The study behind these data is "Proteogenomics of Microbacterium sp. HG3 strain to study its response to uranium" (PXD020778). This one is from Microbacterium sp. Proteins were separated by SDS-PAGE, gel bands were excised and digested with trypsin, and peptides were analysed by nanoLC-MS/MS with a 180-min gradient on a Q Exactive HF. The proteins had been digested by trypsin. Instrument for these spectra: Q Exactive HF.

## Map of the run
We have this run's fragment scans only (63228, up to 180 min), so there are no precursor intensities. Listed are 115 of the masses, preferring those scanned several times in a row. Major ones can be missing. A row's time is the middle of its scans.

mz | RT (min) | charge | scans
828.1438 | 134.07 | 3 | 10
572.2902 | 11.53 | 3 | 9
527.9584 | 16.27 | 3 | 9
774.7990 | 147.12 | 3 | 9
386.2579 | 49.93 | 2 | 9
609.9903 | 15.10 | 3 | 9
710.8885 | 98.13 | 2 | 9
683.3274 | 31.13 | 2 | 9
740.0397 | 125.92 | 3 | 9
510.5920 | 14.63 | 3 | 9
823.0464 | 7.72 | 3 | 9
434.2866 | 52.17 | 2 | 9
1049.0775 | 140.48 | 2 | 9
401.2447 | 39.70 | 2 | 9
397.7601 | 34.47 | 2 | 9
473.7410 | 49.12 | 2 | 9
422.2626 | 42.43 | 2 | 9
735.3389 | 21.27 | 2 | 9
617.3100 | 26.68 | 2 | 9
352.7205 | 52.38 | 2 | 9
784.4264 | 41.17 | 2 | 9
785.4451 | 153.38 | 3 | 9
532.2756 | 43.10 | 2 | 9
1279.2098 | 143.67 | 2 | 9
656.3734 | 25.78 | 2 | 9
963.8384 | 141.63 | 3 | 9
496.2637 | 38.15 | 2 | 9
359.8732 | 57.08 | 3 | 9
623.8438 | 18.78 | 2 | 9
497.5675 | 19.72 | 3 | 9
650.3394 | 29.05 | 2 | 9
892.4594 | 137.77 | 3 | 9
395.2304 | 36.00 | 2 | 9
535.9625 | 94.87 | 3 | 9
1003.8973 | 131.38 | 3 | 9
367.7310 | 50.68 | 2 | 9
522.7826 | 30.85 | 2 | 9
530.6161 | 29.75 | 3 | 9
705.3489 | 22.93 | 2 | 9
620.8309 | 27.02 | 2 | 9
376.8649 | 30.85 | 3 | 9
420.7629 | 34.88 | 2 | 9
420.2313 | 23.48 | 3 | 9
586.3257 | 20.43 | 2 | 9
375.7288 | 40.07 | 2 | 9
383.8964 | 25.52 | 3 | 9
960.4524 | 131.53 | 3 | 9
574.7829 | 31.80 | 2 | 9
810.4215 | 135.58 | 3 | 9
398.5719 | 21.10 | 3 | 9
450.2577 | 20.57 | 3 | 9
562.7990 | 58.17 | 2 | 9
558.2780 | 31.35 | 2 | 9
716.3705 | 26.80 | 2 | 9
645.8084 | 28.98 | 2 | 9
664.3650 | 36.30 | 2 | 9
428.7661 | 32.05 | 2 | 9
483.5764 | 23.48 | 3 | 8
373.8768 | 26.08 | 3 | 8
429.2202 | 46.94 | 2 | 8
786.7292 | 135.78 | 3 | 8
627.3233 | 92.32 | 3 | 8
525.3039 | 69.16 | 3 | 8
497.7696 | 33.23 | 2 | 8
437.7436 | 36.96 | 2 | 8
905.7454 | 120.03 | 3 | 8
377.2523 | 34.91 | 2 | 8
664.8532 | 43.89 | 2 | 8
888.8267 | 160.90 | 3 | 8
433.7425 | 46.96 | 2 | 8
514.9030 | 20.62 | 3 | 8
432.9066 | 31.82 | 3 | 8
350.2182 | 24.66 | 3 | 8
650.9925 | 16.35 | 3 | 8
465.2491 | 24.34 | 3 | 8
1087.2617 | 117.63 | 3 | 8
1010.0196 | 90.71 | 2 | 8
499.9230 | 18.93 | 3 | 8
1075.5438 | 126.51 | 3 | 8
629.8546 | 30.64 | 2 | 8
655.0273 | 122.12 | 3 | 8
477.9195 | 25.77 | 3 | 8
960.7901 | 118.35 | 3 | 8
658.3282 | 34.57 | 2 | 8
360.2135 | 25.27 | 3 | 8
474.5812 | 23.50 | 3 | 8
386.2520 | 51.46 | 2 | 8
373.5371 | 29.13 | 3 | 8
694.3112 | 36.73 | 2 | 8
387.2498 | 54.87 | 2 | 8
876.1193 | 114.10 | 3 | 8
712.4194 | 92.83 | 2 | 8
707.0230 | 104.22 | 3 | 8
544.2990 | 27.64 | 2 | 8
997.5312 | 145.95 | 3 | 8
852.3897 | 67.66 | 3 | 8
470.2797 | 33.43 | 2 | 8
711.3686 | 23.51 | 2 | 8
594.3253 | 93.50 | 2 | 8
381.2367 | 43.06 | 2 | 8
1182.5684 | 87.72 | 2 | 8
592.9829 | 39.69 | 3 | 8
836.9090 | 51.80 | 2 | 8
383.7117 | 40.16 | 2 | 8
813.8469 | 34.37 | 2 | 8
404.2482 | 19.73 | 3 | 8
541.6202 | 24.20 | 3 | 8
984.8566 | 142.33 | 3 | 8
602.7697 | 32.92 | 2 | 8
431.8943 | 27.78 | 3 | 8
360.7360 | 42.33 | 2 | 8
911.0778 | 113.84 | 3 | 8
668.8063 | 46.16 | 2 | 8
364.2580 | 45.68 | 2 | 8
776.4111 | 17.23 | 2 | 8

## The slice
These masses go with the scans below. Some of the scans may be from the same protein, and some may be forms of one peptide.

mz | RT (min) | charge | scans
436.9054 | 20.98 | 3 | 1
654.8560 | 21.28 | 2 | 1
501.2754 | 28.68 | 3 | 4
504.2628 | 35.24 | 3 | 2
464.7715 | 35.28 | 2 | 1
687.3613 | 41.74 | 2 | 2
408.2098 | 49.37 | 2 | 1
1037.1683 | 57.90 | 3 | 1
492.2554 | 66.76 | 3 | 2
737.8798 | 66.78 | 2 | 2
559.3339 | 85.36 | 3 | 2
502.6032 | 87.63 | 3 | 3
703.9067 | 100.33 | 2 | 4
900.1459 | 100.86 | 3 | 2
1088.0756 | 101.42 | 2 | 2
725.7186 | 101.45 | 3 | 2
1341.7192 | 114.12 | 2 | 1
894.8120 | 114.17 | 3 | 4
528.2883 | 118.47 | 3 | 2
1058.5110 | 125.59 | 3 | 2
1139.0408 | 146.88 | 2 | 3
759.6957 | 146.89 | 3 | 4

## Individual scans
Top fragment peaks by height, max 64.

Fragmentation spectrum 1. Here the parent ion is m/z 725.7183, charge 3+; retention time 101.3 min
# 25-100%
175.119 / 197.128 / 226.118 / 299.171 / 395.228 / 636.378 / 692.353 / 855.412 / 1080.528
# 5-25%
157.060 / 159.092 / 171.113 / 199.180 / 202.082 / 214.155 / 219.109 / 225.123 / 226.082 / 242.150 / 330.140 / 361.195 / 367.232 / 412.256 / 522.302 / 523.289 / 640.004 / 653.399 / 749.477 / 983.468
Assignments:
175.119	y1+ +R
361.195	y2+ +W
692.353	y5+ +SML
855.412	y6+ +Y
983.468	y7+ +Q
1080.528	y8+ +P
242.150	b2+ +QL
299.171	b3+ +G
412.256	b4+ +I
653.399	b6+ +QL
225.123	b2-NH3+
395.228	b4-NH3+
522.302	b5-H2O+
523.289	b5-NH3+
636.378	b6-NH3+
214.155	a2+
171.113	int LG
202.082	int SN
226.118	int QP
330.140	int SNQ
159.092	Imm-W
Leading candidate: QLGIQLISNQPQYSMLWR
Assignment confidence: 0.99

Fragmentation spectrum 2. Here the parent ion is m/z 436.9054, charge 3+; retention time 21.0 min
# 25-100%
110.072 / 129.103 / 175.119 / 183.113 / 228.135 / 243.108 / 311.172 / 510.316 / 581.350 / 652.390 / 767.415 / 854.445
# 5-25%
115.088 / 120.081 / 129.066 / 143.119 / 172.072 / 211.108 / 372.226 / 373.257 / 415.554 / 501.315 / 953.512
Assignments:
175.119	y1+ +R
373.257	y3+ +VV
510.316	y4+ +H
581.350	y5+ +A
652.390	y6+ +A
767.415	y7+ +D
854.445	y8+ +S
953.512	y9+ +V
228.135	b2+ +LN
211.108	b2-NH3+
129.066	int GA
172.072	int NG
243.108	int NGA
110.072	Imm-H
Leading candidate: LNGAVSDAAHVVR
Assignment confidence: 0.99

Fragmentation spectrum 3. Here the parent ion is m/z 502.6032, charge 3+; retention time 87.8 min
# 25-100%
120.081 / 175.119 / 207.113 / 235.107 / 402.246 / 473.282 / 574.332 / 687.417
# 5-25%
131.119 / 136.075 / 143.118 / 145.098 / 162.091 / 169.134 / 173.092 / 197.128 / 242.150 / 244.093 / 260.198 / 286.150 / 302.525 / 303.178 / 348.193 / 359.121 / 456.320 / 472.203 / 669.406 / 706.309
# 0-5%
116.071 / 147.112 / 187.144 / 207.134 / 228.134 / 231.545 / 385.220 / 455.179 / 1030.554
Assignments:
175.119	y1+ +R
303.178	y2+ +Q
402.246	y3+ +V
473.282	y4+ +A
574.332	y5+ +T
687.417	y6+ +L
1030.554	y9+ +DDI
235.107	b2+ +SF
348.193	b3+ +L
706.309	b6+ +QDD
286.150	y2-NH3+
385.220	y3-NH3+
669.406	y6-H2O+
207.113	a2+
145.098	int TA-CO
173.092	int TA
228.134	int VQ
242.150	int LQ
244.093	int QD
359.121	int QDD
472.203	int LQDD
120.081	Imm-F
Leading candidate: SFLQDDILTAVQR
Assignment confidence: 0.99

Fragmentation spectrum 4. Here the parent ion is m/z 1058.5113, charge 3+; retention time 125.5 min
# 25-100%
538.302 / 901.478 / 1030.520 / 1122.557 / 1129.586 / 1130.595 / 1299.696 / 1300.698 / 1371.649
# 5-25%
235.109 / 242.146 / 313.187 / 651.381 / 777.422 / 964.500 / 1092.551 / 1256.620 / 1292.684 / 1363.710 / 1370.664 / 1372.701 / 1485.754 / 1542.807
Assignments:
538.302	y4+
651.381	y5+ +I
901.478	y7+ +SY
1030.520	y8+ +E
1129.586	y9+ +V
1299.696	y11+ +GI
1485.754	y13+ +DA
1542.807	y14+ +G
313.187	b3+ +AQI
777.422	b7+
1092.551	b9+ +WE
1130.595	y9+ iso1
1300.698	y11+ iso1
Leading candidate: AQILDHVWEYDFNGDAGIVESYISYLR
Assignment confidence: 0.90

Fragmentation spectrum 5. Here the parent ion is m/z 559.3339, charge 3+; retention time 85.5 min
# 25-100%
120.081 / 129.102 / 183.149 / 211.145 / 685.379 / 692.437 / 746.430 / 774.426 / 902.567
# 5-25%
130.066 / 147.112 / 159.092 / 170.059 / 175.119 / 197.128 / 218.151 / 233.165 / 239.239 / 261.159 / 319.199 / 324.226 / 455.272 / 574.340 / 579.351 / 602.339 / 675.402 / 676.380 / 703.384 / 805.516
Assignments:
147.112	y1+ +K
218.151	y2+ +A
319.199	y3+ +T
579.351	y5+ +FL
692.437	y6+ +L
805.516	y7+ +I
902.567	y8+ +P
675.402	y13++
455.272	b5+
602.339	b6+ +F
703.384	b7+ +T
774.426	b8+ +A
129.102	y1-H2O+
685.379	b7-H2O+
746.430	a8+
183.149	int PI-CO
211.145	int PI
233.165	int LF-CO
261.159	int LF
324.226	int PIL
120.081	Imm-F
Leading candidate: LRGAGFTAPILFLTAK
Assignment confidence: 0.99

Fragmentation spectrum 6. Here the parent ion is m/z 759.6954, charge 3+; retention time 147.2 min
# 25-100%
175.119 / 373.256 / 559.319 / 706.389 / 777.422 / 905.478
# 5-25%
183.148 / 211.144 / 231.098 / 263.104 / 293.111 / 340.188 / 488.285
Assignments:
175.119	y1+ +R
373.256	y3+ +VV
488.285	y4+ +D
559.319	y5+ +A
706.389	y6+ +F
777.422	y7+ +A
905.478	y8+ +Q
263.104	b2+ +FD
183.148	int PL-CO
211.144	int PL
231.098	int ET
293.111	int YE
340.188	int PLE
Leading candidate: FDYETPLEETFQAFADVVR
Assignment confidence: 0.90

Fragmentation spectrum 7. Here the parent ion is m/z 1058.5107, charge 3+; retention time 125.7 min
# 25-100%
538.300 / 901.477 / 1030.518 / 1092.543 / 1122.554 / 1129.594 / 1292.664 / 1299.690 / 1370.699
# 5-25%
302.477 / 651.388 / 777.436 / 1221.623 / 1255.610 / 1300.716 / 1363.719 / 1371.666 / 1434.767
The same precursor as scan 4 and at about the same time. Recurring here: scan 4's b7+, b9+, y4+, y5+, y7+, y8+, y9+ and y11+.
Assignments:
538.300	y4+
651.388	y5+ +I
901.477	y7+ +SY
1030.518	y8+ +E
1129.594	y9+ +V
1299.690	y11+ +GI
777.436	b7+
1092.543	b9+ +WE
1255.610	b10+ +Y
Leading candidate: AQILDHVWEYDFNGDAGIVESYISYLR
Assignment confidence: 0.90

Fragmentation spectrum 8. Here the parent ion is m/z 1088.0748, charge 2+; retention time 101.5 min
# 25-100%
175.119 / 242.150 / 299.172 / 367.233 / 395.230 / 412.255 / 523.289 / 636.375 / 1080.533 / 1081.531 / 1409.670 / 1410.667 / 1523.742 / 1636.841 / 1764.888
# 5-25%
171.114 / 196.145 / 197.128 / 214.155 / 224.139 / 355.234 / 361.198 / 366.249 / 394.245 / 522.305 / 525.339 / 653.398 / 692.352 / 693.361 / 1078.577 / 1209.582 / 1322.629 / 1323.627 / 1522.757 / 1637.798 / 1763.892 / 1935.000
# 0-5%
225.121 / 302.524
Same neutral mass as scan 1, in a different charge state and at about the same time. Recurring here: scan 1's b2+, b3+, b4+, b6+, y1+, y2+, y5+ and y8+.
Assignments:
175.119	y1+ +R
361.198	y2+ +W
692.352	y5+ +SML
1080.533	y8+ +PQY
1322.629	y10+ +NQ
1409.670	y11+ +S
1522.757	y12+ +I
1763.892	y14+ +QL
242.150	b2+ +QL
299.172	b3+ +G
412.255	b4+ +I
653.398	b6+ +QL
224.139	b2-H2O+
225.121	b2-NH3+
394.245	b4-H2O+
395.230	b4-NH3+
522.305	b5-H2O+
523.289	b5-NH3+
636.375	b6-NH3+
214.155	a2+
171.114	int LG
355.234	int IQL
1081.531	y8+ iso1
Leading candidate: QLGIQLISNQPQYSMLWR
Assignment confidence: 0.99

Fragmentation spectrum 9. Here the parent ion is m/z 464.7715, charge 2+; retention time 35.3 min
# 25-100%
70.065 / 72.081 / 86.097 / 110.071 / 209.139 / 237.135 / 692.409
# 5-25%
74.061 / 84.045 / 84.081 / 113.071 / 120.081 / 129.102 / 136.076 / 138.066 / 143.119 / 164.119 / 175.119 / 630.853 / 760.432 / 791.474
Assignments:
175.119	y1+ +R
692.409	y6+
791.474	y7+ +V
237.135	b2+ +HV
209.139	a2+
72.081	Imm-V
86.097	Imm-L/I
110.071	Imm-H
120.081	Imm-F
Leading candidate: HVFLSIGR
Assignment confidence: 0.90

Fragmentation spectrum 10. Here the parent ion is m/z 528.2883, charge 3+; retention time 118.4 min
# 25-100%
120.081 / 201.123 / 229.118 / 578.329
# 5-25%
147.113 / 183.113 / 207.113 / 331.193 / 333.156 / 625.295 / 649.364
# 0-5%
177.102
Assignments:
147.113	y1+ +K
578.329	y5+
649.364	y6+ +A
229.118	b2+ +DL
201.123	a2+
333.156	int GFQ
120.081	Imm-F
Leading candidate: DLLSTGLSFAGFQVK
Assignment confidence: 0.90

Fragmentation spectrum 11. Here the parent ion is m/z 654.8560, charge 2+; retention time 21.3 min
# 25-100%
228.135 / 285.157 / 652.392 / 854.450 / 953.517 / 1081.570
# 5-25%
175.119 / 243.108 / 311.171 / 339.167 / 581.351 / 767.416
The same neutral mass as scan 2, at another charge and at about the same time. Shared peaks include that scan's b2+, y1+, y5+, y6+, y7+, y8+ and y9+.
Assignments:
175.119	y1+ +R
581.351	y5+
652.392	y6+ +A
767.416	y7+ +D
854.450	y8+ +S
953.517	y9+ +V
1081.570	y11+ +GA
228.135	b2+ +LN
285.157	b3+ +G
339.167	b4-NH3+
243.108	int NGA
Leading candidate: LNGAVSDAAHVVR
Assignment confidence: 0.99

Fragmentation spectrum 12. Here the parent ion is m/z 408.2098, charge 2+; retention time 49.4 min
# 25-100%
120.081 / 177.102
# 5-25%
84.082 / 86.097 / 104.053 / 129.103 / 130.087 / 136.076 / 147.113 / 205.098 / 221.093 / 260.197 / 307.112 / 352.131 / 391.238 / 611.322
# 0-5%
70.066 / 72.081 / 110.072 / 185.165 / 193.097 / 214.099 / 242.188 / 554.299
Assignments:
147.113	y1+ +K
260.197	y2+ +L
391.238	y3+ +M
554.299	y4+ +Y
611.322	y5+ +G
205.098	b2+ +GF
129.103	y1-H2O+
130.087	y1-NH3+
242.188	y2-H2O+
177.102	a2+
193.097	int GY-CO
221.093	int GY
352.131	int GYM
84.082	Imm-K-NH3
86.097	Imm-L/I
104.053	Imm-M
120.081	Imm-F
136.076	Imm-Y
Leading candidate: GFGYMLK
Assignment confidence: 0.99

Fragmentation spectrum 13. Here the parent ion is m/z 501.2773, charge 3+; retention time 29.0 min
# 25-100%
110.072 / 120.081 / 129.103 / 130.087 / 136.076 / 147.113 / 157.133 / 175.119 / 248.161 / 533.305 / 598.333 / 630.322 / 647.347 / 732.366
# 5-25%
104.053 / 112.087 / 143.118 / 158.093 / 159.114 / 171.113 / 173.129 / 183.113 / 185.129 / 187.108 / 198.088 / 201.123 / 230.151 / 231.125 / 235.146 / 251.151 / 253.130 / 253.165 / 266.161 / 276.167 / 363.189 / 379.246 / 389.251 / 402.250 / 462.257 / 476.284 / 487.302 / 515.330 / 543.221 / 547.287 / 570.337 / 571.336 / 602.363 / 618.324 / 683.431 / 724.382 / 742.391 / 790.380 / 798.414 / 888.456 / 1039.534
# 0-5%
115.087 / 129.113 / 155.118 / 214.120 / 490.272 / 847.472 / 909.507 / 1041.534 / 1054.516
Assignments:
175.119	y1+ +R
276.167	y2+ +T
389.251	y3+ +L
476.284	y4+ +S
533.305	y5+ +G
647.347	y6+ +N
847.472	y8+ +SI
266.161	b2+ +KH
379.246	b3+ +I
742.391	b6+ +FES
158.093	y1-NH3+
630.322	y6-NH3+
724.382	b6-H2O+
363.189	b6-NH3++
110.072	Imm-H
112.087	Imm-R-NH3
120.081	Imm-F
129.113	Imm-R
Leading candidate: KHIFESINGSLTR
Assignment confidence: 0.99

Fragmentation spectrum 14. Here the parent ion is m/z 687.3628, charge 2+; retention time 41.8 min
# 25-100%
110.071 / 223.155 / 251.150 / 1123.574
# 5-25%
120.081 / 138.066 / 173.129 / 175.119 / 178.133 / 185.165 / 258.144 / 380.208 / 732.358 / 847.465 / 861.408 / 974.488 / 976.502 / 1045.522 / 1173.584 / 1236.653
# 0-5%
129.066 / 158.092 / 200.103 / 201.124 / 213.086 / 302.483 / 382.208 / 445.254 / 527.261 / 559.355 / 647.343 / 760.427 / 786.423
Compared with scan 13, this peptide measures about 128.10 Da lighter. The peaks in common include scan 13's y1+, y6+ and y8+. Shifted by that mass: scan 13's b3+ to 251.150 (b2+ here).
Assignments:
175.119	y1+ +R
647.343	y6+
760.427	y7+ +I
847.465	y8+ +S
976.502	y9+ +E
1123.574	y10+ +F
1236.653	y11+ +I
251.150	b2+ +HI
527.261	b4+ +FE
158.092	y1-NH3+
380.208	b3-H2O+
223.155	a2+
110.071	Imm-H
120.081	Imm-F
Leading candidate: HIFESINGSLTR
Assignment confidence: 0.99
Another precursor seems to contribute: SIGAALETADAQAR (2+, m/z 687.36): b2+ 201.124, b3+ 258.144, y4+ 445.254, y7+ 732.358, y8+ 861.408, y9+ 974.488, y10+ 1045.522, y12+ 1173.584

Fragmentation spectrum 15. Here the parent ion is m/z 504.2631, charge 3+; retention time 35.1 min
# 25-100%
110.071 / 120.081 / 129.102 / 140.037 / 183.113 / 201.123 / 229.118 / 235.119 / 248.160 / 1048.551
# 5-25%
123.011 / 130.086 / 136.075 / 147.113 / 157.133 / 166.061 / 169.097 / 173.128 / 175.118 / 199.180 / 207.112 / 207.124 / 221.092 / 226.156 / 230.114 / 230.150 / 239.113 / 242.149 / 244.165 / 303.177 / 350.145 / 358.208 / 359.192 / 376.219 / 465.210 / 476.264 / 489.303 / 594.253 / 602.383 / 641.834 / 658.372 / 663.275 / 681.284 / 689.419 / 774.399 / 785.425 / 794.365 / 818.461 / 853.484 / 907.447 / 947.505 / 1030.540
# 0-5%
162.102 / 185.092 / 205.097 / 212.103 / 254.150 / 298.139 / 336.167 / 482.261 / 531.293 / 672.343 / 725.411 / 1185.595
Assignments:
147.113	y1+ +K
248.160	y2+ +T
376.219	y3+ +Q
489.303	y4+ +I
602.383	y5+ +L
689.419	y6+ +S
818.461	y7+ +E
947.505	y8+ +E
1048.551	y9+ +T
641.834	y11++ +PH
229.118	b2+ +ID
129.102	y1-H2O+
130.086	y1-NH3+
230.150	y2-H2O+
358.208	y3-H2O+
359.192	y3-NH3+
1030.540	y9-H2O+
201.123	a2+
207.124	int PH-CO
212.103	int QT-H2O
230.114	int QT
235.119	int PH
239.113	int HT
242.149	int IQ
336.167	int PHT
350.145	int DPH
465.210	int PHTE
594.253	int PHTEE
681.284	int PHTEES
110.071	Imm-H
Leading candidate: IDPHTEESLIQTK
Assignment confidence: 0.99

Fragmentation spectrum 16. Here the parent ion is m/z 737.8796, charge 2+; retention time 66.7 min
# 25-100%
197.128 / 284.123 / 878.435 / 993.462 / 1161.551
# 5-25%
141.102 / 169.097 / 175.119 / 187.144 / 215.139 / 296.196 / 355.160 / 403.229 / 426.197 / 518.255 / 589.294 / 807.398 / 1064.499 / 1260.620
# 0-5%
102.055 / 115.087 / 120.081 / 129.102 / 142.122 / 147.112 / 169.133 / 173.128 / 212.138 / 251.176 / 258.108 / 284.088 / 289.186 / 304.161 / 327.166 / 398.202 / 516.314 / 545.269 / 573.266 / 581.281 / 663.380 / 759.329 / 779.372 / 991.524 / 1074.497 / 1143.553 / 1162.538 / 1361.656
Assignments:
175.119	y1+ +R
304.161	y2+ +E
403.229	y3+ +V
518.255	y4+ +D
589.294	y5+ +A
807.398	y7+ +AF
878.435	y8+ +A
993.462	y9+ +D
1064.499	y10+ +A
1161.551	y11+ +P
581.281	y11++
1260.620	y12+ +V
1361.656	y13+ +T
215.139	b2+ +IT
197.128	b2-H2O+
296.196	b3-H2O+
187.144	a2+
141.102	int PA-CO
169.097	int PA
258.108	int ADA
284.123	int PAD
355.160	int PADA
426.197	int PADAA
573.266	int PADAAF
102.055	Imm-E
120.081	Imm-F
Leading candidate: ITVPADAAFADVER
Assignment confidence: 0.99
Another precursor seems to contribute: LGEHNIDVLEGNEQFINAAK (3+, m/z 737.71): y1+ 147.112, y3+ 289.186, y5+ 516.314, y6+ 663.380, b7+ 779.372, b9+ 991.524

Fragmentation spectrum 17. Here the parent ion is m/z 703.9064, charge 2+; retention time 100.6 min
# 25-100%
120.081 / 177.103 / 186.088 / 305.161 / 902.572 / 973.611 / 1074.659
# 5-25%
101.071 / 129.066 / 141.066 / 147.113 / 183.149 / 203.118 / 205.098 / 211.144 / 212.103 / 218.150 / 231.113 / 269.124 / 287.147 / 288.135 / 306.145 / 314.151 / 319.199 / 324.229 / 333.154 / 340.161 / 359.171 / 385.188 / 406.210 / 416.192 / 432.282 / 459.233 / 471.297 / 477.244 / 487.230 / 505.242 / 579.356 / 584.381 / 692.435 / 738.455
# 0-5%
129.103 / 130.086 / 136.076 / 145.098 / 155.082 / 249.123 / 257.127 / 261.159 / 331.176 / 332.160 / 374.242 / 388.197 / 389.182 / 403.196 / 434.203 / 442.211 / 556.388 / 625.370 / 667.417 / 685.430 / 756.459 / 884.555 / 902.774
Against scan 5, the neutral mass is about 269.18 Da lighter. The peaks in common include that scan's y1+, y2+, y3+, y5+, y6+ and y8+. Moved by the same mass: that scan's b5+ to 186.088 (b3+ here), b6+ to 333.154 (b4+ here), b7+ to 434.203 (b5+ here), b8+ to 505.242 (b6+ here).
Assignments:
147.113	y1+ +K
218.150	y2+ +A
319.199	y3+ +T
432.282	y4+ +L
579.356	y5+ +F
692.435	y6+ +L
902.572	y8+ +PI
973.611	y9+ +A
1074.659	y10+ +T
129.066	b2+ +GA
186.088	b3+ +G
333.154	b4+ +F
434.203	b5+ +T
505.242	b6+ +A
129.103	y1-H2O+
130.086	y1-NH3+
884.555	y8-H2O+
416.192	b5-H2O+
487.230	b6-H2O+
101.071	a2+
305.161	a4+
406.210	a5+
477.244	a6+
177.103	int GF-CO
183.149	int PI-CO
205.098	int GF
211.144	int PI
231.113	int FT-H2O
249.123	int FT
261.159	int LF
288.135	int GFT-H2O
306.145	int GFT
324.229	int PIL
374.242	int ILF
471.297	int PILF
584.381	int PILFL
685.430	int PILFLT
120.081	Imm-F
Leading candidate: GAGFTAPILFLTAK
Assignment confidence: 0.99

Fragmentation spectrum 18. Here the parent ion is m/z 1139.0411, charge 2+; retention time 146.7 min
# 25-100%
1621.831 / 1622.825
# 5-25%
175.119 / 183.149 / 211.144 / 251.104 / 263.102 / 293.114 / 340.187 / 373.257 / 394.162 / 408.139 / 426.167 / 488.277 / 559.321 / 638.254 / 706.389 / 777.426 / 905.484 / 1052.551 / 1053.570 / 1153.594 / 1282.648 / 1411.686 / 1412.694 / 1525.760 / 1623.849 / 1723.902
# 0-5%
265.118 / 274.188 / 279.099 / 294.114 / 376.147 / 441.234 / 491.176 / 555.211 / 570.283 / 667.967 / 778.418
Same neutral mass as scan 6, in a different charge state and at about the same time. The peaks in common include scan 6's b2+, y1+, y3+, y5+, y6+, y7+ and y8+.
Assignments:
175.119	y1+ +R
274.188	y2+ +V
373.257	y3+ +V
559.321	y5+ +AD
706.389	y6+ +F
777.426	y7+ +A
905.484	y8+ +Q
1052.551	y9+ +F
1153.594	y10+ +T
1282.648	y11+ +E
1411.686	y12+ +E
1621.831	y14+ +PL
263.102	b2+ +FD
426.167	b3+ +Y
555.211	b4+ +E
183.149	int PL-CO
211.144	int PL
251.104	int DY-CO
265.118	int YE-CO
279.099	int DY
293.114	int YE
340.187	int PLE
394.162	int YET
408.139	int DYE
441.234	int ETPL
Leading candidate: FDYETPLEETFQAFADVVR
Assignment confidence: 0.99

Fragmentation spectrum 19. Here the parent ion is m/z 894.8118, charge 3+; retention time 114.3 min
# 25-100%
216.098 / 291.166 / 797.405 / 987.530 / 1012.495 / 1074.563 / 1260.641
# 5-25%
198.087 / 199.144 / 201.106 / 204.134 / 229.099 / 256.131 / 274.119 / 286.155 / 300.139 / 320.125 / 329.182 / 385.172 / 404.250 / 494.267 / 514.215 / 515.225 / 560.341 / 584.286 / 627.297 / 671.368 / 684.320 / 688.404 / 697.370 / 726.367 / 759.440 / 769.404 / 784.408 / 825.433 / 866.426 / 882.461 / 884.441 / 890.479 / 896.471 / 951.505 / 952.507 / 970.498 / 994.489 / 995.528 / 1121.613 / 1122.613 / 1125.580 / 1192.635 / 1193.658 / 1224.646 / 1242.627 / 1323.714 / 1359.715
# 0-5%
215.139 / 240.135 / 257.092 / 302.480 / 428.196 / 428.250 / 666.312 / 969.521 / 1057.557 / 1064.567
Assignments:
204.134	y2+ +GK
291.166	y3+ +S
404.250	y4+ +L
560.341	y6+ +GV
688.404	y7+ +Q
759.440	y8+ +A
890.479	y9+ +M
987.530	y10+ +P
494.267	y10++
1074.563	y11+ +S
1260.641	y12+ +W
1359.715	y13+ +V
1242.627	y24++
199.144	b2+ +VV
825.433	b8+
882.461	b9+ +G
995.528	b10+ +I
1323.714	b13+ +SQI
671.368	y7-NH3+
969.521	y10-H2O+
970.498	y10-NH3+
1064.567	b11-H2O+
1192.635	b12-H2O+
198.087	int SQ-H2O
201.106	int PM-CO
216.098	int SQ
229.099	int PM
256.131	int PAS
274.119	int WS
286.155	int VW
300.139	int PMA
329.182	int ISQ
385.172	int PASE
428.196	int PMAQ
428.250	int SQIV
514.215	int PASEE
584.286	int PMAQGV
627.297	int PASEEL
Leading candidate: VVPASEELGISQIVWSPMAQGVLSGK
Assignment confidence: 0.99

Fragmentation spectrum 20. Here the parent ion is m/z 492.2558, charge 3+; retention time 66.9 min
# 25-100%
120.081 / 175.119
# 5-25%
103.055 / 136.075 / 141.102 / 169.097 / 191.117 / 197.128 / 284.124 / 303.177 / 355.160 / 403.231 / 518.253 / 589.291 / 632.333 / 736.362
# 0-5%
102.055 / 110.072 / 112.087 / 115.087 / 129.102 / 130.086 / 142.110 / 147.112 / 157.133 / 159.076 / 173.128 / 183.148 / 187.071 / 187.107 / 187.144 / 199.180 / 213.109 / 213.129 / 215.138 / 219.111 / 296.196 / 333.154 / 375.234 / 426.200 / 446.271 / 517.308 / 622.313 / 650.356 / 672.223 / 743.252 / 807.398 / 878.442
The same neutral mass as scan 16, in a different charge state and at about the same time. Shared peaks include scan 16's b2+, y1+, y3+, y4+, y5+, y7+ and y8+.
Assignments:
175.119	y1+ +R
403.231	y3+ +VE
518.253	y4+ +D
589.291	y5+ +A
736.362	y6+ +F
807.398	y7+ +A
878.442	y8+ +A
215.138	b2+ +IT
622.313	y12-NH3++
197.128	b2-H2O+
296.196	b3-H2O+
650.356	b7-H2O+
187.144	a2+
141.102	int PA-CO
159.076	int AD-CO
169.097	int PA
187.071	int AD
191.117	int AF-CO
219.111	int AF
284.124	int PAD
355.160	int PADA
426.200	int PADAA
102.055	Imm-E
112.087	Imm-R-NH3
120.081	Imm-F
Leading candidate: ITVPADAAFADVER
Assignment confidence: 0.99

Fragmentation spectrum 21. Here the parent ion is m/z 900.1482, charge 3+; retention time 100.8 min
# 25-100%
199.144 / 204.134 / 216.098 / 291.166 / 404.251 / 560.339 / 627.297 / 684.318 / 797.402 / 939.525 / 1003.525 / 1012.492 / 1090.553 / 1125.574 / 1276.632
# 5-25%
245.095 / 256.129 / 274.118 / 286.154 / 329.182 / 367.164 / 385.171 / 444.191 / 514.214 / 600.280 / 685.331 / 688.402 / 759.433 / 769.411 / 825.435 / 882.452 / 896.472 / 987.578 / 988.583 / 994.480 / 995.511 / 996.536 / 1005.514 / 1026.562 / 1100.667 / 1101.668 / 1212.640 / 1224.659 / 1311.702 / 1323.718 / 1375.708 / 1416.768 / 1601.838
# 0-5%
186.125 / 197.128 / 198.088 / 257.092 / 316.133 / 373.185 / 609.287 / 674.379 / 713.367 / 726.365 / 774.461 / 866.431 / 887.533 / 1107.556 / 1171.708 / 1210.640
Relative to scan 19, this peptide measures about 16.01 Da heavier. The peaks in common include scan 19's b9+, b13+, y2+, y3+, y4+, y6+, y7+ and y8+. Shifted by that mass: that scan's y10+ to 1003.525, y11+ to 1090.553, y12+ to 1276.632, y13+ to 1375.708.
Assignments:
204.134	y2+ +GK
291.166	y3+ +S
404.251	y4+ +L
560.339	y6+ +GV
688.402	y7+ +Q
759.433	y8+ +A
1003.525	y10+ +PM(+15.99)
1090.553	y11+ +S
1276.632	y12+ +W
1375.708	y13+ +V
199.144	b2+ +VV
825.435	b8+
882.452	b9+ +G
1210.640	b12+ +ISQ
1323.718	b13+ +I
186.125	y2-H2O+
939.525	y10-CH4SO+
1026.562	y11-CH4SO+
1311.702	y13-CH4SO+
197.128	int VP
198.088	int SQ-H2O
216.098	int SQ
245.095	int PM(+15.99)
256.129	int PAS
274.118	int WS
286.154	int VW
316.133	int PM(+15.99)A
329.182	int ISQ
373.185	int VWS
385.171	int PASE
444.191	int PM(+15.99)AQ
514.214	int PASEE
600.280	int PM(+15.99)AQGV
627.297	int PASEEL
Leading candidate: VVPASEELGISQIVWSPM(+15.99)AQGVLSGK
Assignment confidence: 0.90
Another precursor seems to contribute: VVGQDEAITLVSDAIIR (2+, m/z 900.00): y6+ 674.379, y9+ 987.578, y10+ 1100.667, y11+ 1171.708, b12+ 1212.640

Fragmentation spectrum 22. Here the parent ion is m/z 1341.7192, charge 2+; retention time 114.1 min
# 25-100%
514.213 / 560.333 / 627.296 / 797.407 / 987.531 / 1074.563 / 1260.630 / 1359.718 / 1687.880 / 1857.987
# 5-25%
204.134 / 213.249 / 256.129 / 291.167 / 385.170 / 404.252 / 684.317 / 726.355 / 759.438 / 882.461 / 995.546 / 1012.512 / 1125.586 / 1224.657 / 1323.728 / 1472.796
Same neutral mass as scan 19, at another charge and at about the same time. Shared peaks include scan 19's y3+, y4+, y6+, y8+, y10+, y11+, y12+ and y13+.
Assignments:
204.134	y2+ +GK
291.167	y3+ +S
404.252	y4+ +L
560.333	y6+ +GV
759.438	y8+ +AQ
987.531	y10+ +PM
1074.563	y11+ +S
1260.630	y12+ +W
1359.718	y13+ +V
1472.796	y14+ +I
1687.880	y16+ +SQ
1857.987	y18+ +GI
882.461	b9+
995.546	b10+ +I
1323.728	b13+ +SQI
256.129	int PAS
385.170	int PASE
514.213	int PASEE
627.296	int PASEEL
Leading candidate: VVPASEELGISQIVWSPMAQGVLSGK
Assignment confidence: 0.99

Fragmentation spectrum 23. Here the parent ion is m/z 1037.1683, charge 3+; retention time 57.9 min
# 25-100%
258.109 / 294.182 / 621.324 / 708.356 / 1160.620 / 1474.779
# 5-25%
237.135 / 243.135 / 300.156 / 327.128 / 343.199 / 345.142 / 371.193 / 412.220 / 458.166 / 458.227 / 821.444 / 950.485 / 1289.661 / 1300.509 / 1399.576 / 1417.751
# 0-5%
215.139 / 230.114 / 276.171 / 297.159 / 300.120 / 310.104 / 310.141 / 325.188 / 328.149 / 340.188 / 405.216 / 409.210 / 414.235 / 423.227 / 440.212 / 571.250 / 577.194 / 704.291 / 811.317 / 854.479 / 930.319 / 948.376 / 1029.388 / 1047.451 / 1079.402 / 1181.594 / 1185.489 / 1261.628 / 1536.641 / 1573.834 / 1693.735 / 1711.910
Assignments:
294.182	y2+ +FK
423.227	y3+ +E
621.324	y5+ +PT
708.356	y6+ +S
821.444	y7+ +L
950.485	y8+ +E
1160.620	y10+ +PI
1289.661	y11+ +E
1417.751	y12+ +K
1474.779	y13+ +G
1573.834	y14+ +V
258.109	b3+ +AGE
371.193	b4+ +L
458.227	b5+ +S
704.291	b7+ +MD
1185.489	b11+
1300.509	b12+ +D
1399.576	b13+ +V
1536.641	b14+ +H
276.171	y2-H2O+
405.216	y3-H2O+
440.212	b5-H2O+
571.250	b6-H2O+
230.114	a3+
343.199	a4+
215.139	int EL-CO
237.135	int VH
243.135	int EL
300.156	int GEL
310.141	int PTE-H2O
327.128	int QDT-H2O
328.149	int PTE
340.188	int EPI
345.142	int QDT
412.220	int GKEP
414.235	int VGKE
Leading candidate: AGELSMDQDTHDVHVGKEPIELSPTEFK
Assignment confidence: 0.99

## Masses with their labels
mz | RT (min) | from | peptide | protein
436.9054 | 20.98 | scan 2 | LNGAVSDAAHVVR | -
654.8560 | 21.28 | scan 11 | LNGAVSDAAHVVR | -
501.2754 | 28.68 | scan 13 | KHIFESINGSLTR | Aldo/keto reductase family protein (A0ACD4B5G6)
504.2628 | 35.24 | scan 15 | IDPHTEESLIQTK | Response regulator transcription factor (A0ACD4B3V8)
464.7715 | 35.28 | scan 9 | HVFLSIGR | -
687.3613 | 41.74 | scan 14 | HIFESINGSLTR | Aldo/keto reductase family protein (A0ACD4B5G6)
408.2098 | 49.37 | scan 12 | GFGYMLK | Response regulator transcription factor (A0ACD4B3V8)
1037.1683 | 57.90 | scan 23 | AGELSMDQDTHDVHVGKEPIELSPTEFK | Response regulator transcription factor (A0ACD4B3V8)
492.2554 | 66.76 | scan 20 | ITVPADAAFADVER | -
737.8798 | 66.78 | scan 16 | ITVPADAAFADVER | -
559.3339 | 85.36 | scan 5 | LRGAGFTAPILFLTAK | Response regulator transcription factor (A0ACD4B3V8)
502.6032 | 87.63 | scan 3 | SFLQDDILTAVQR | Aldo/keto reductase family protein (A0ACD4B5G6)
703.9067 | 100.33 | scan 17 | GAGFTAPILFLTAK | Response regulator transcription factor (A0ACD4B3V8)
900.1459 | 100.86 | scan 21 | VVPASEELGISQIVWSPM(+15.99)AQGVLSGK | Aldo/keto reductase family protein (A0ACD4B5G6)
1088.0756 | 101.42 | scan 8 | QLGIQLISNQPQYSMLWR | Aldo/keto reductase family protein (A0ACD4B5G6)
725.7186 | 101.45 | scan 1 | QLGIQLISNQPQYSMLWR | Aldo/keto reductase family protein (A0ACD4B5G6)
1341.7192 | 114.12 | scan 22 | VVPASEELGISQIVWSPMAQGVLSGK | Aldo/keto reductase family protein (A0ACD4B5G6)
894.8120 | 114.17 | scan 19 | VVPASEELGISQIVWSPMAQGVLSGK | Aldo/keto reductase family protein (A0ACD4B5G6)
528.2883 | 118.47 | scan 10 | DLLSTGLSFAGFQVK | Response regulator transcription factor (A0ACD4B3V8)
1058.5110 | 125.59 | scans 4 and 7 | AQILDHVWEYDFNGDAGIVESYISYLR | Response regulator transcription factor (A0ACD4B3V8)
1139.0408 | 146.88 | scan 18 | FDYETPLEETFQAFADVVR | Aldo/keto reductase family protein (A0ACD4B5G6)
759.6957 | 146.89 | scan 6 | FDYETPLEETFQAFADVVR | Aldo/keto reductase family protein (A0ACD4B5G6)

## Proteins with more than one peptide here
- Scans 1, 3, 6, 8, 13, 14, 18, 19, 21 and 22: 6 peptides of Aldo/keto reductase family protein (NMQ05_16150, A0ACD4B5G6, Microbacterium maritypicum). These scans cover residues 99-111, 125-143, 169-186, 192-217 and 242-254 of its 337 residues.
- Scans 4, 5, 7, 10, 12, 15, 17 and 23: 7 peptides of Response regulator transcription factor (NMQ05_13535, A0ACD4B3V8, Microbacterium maritypicum). These scans cover residues 17-31, 69-84, 133-160, 176-202, 205-217 and 219-225 of its 230 residues.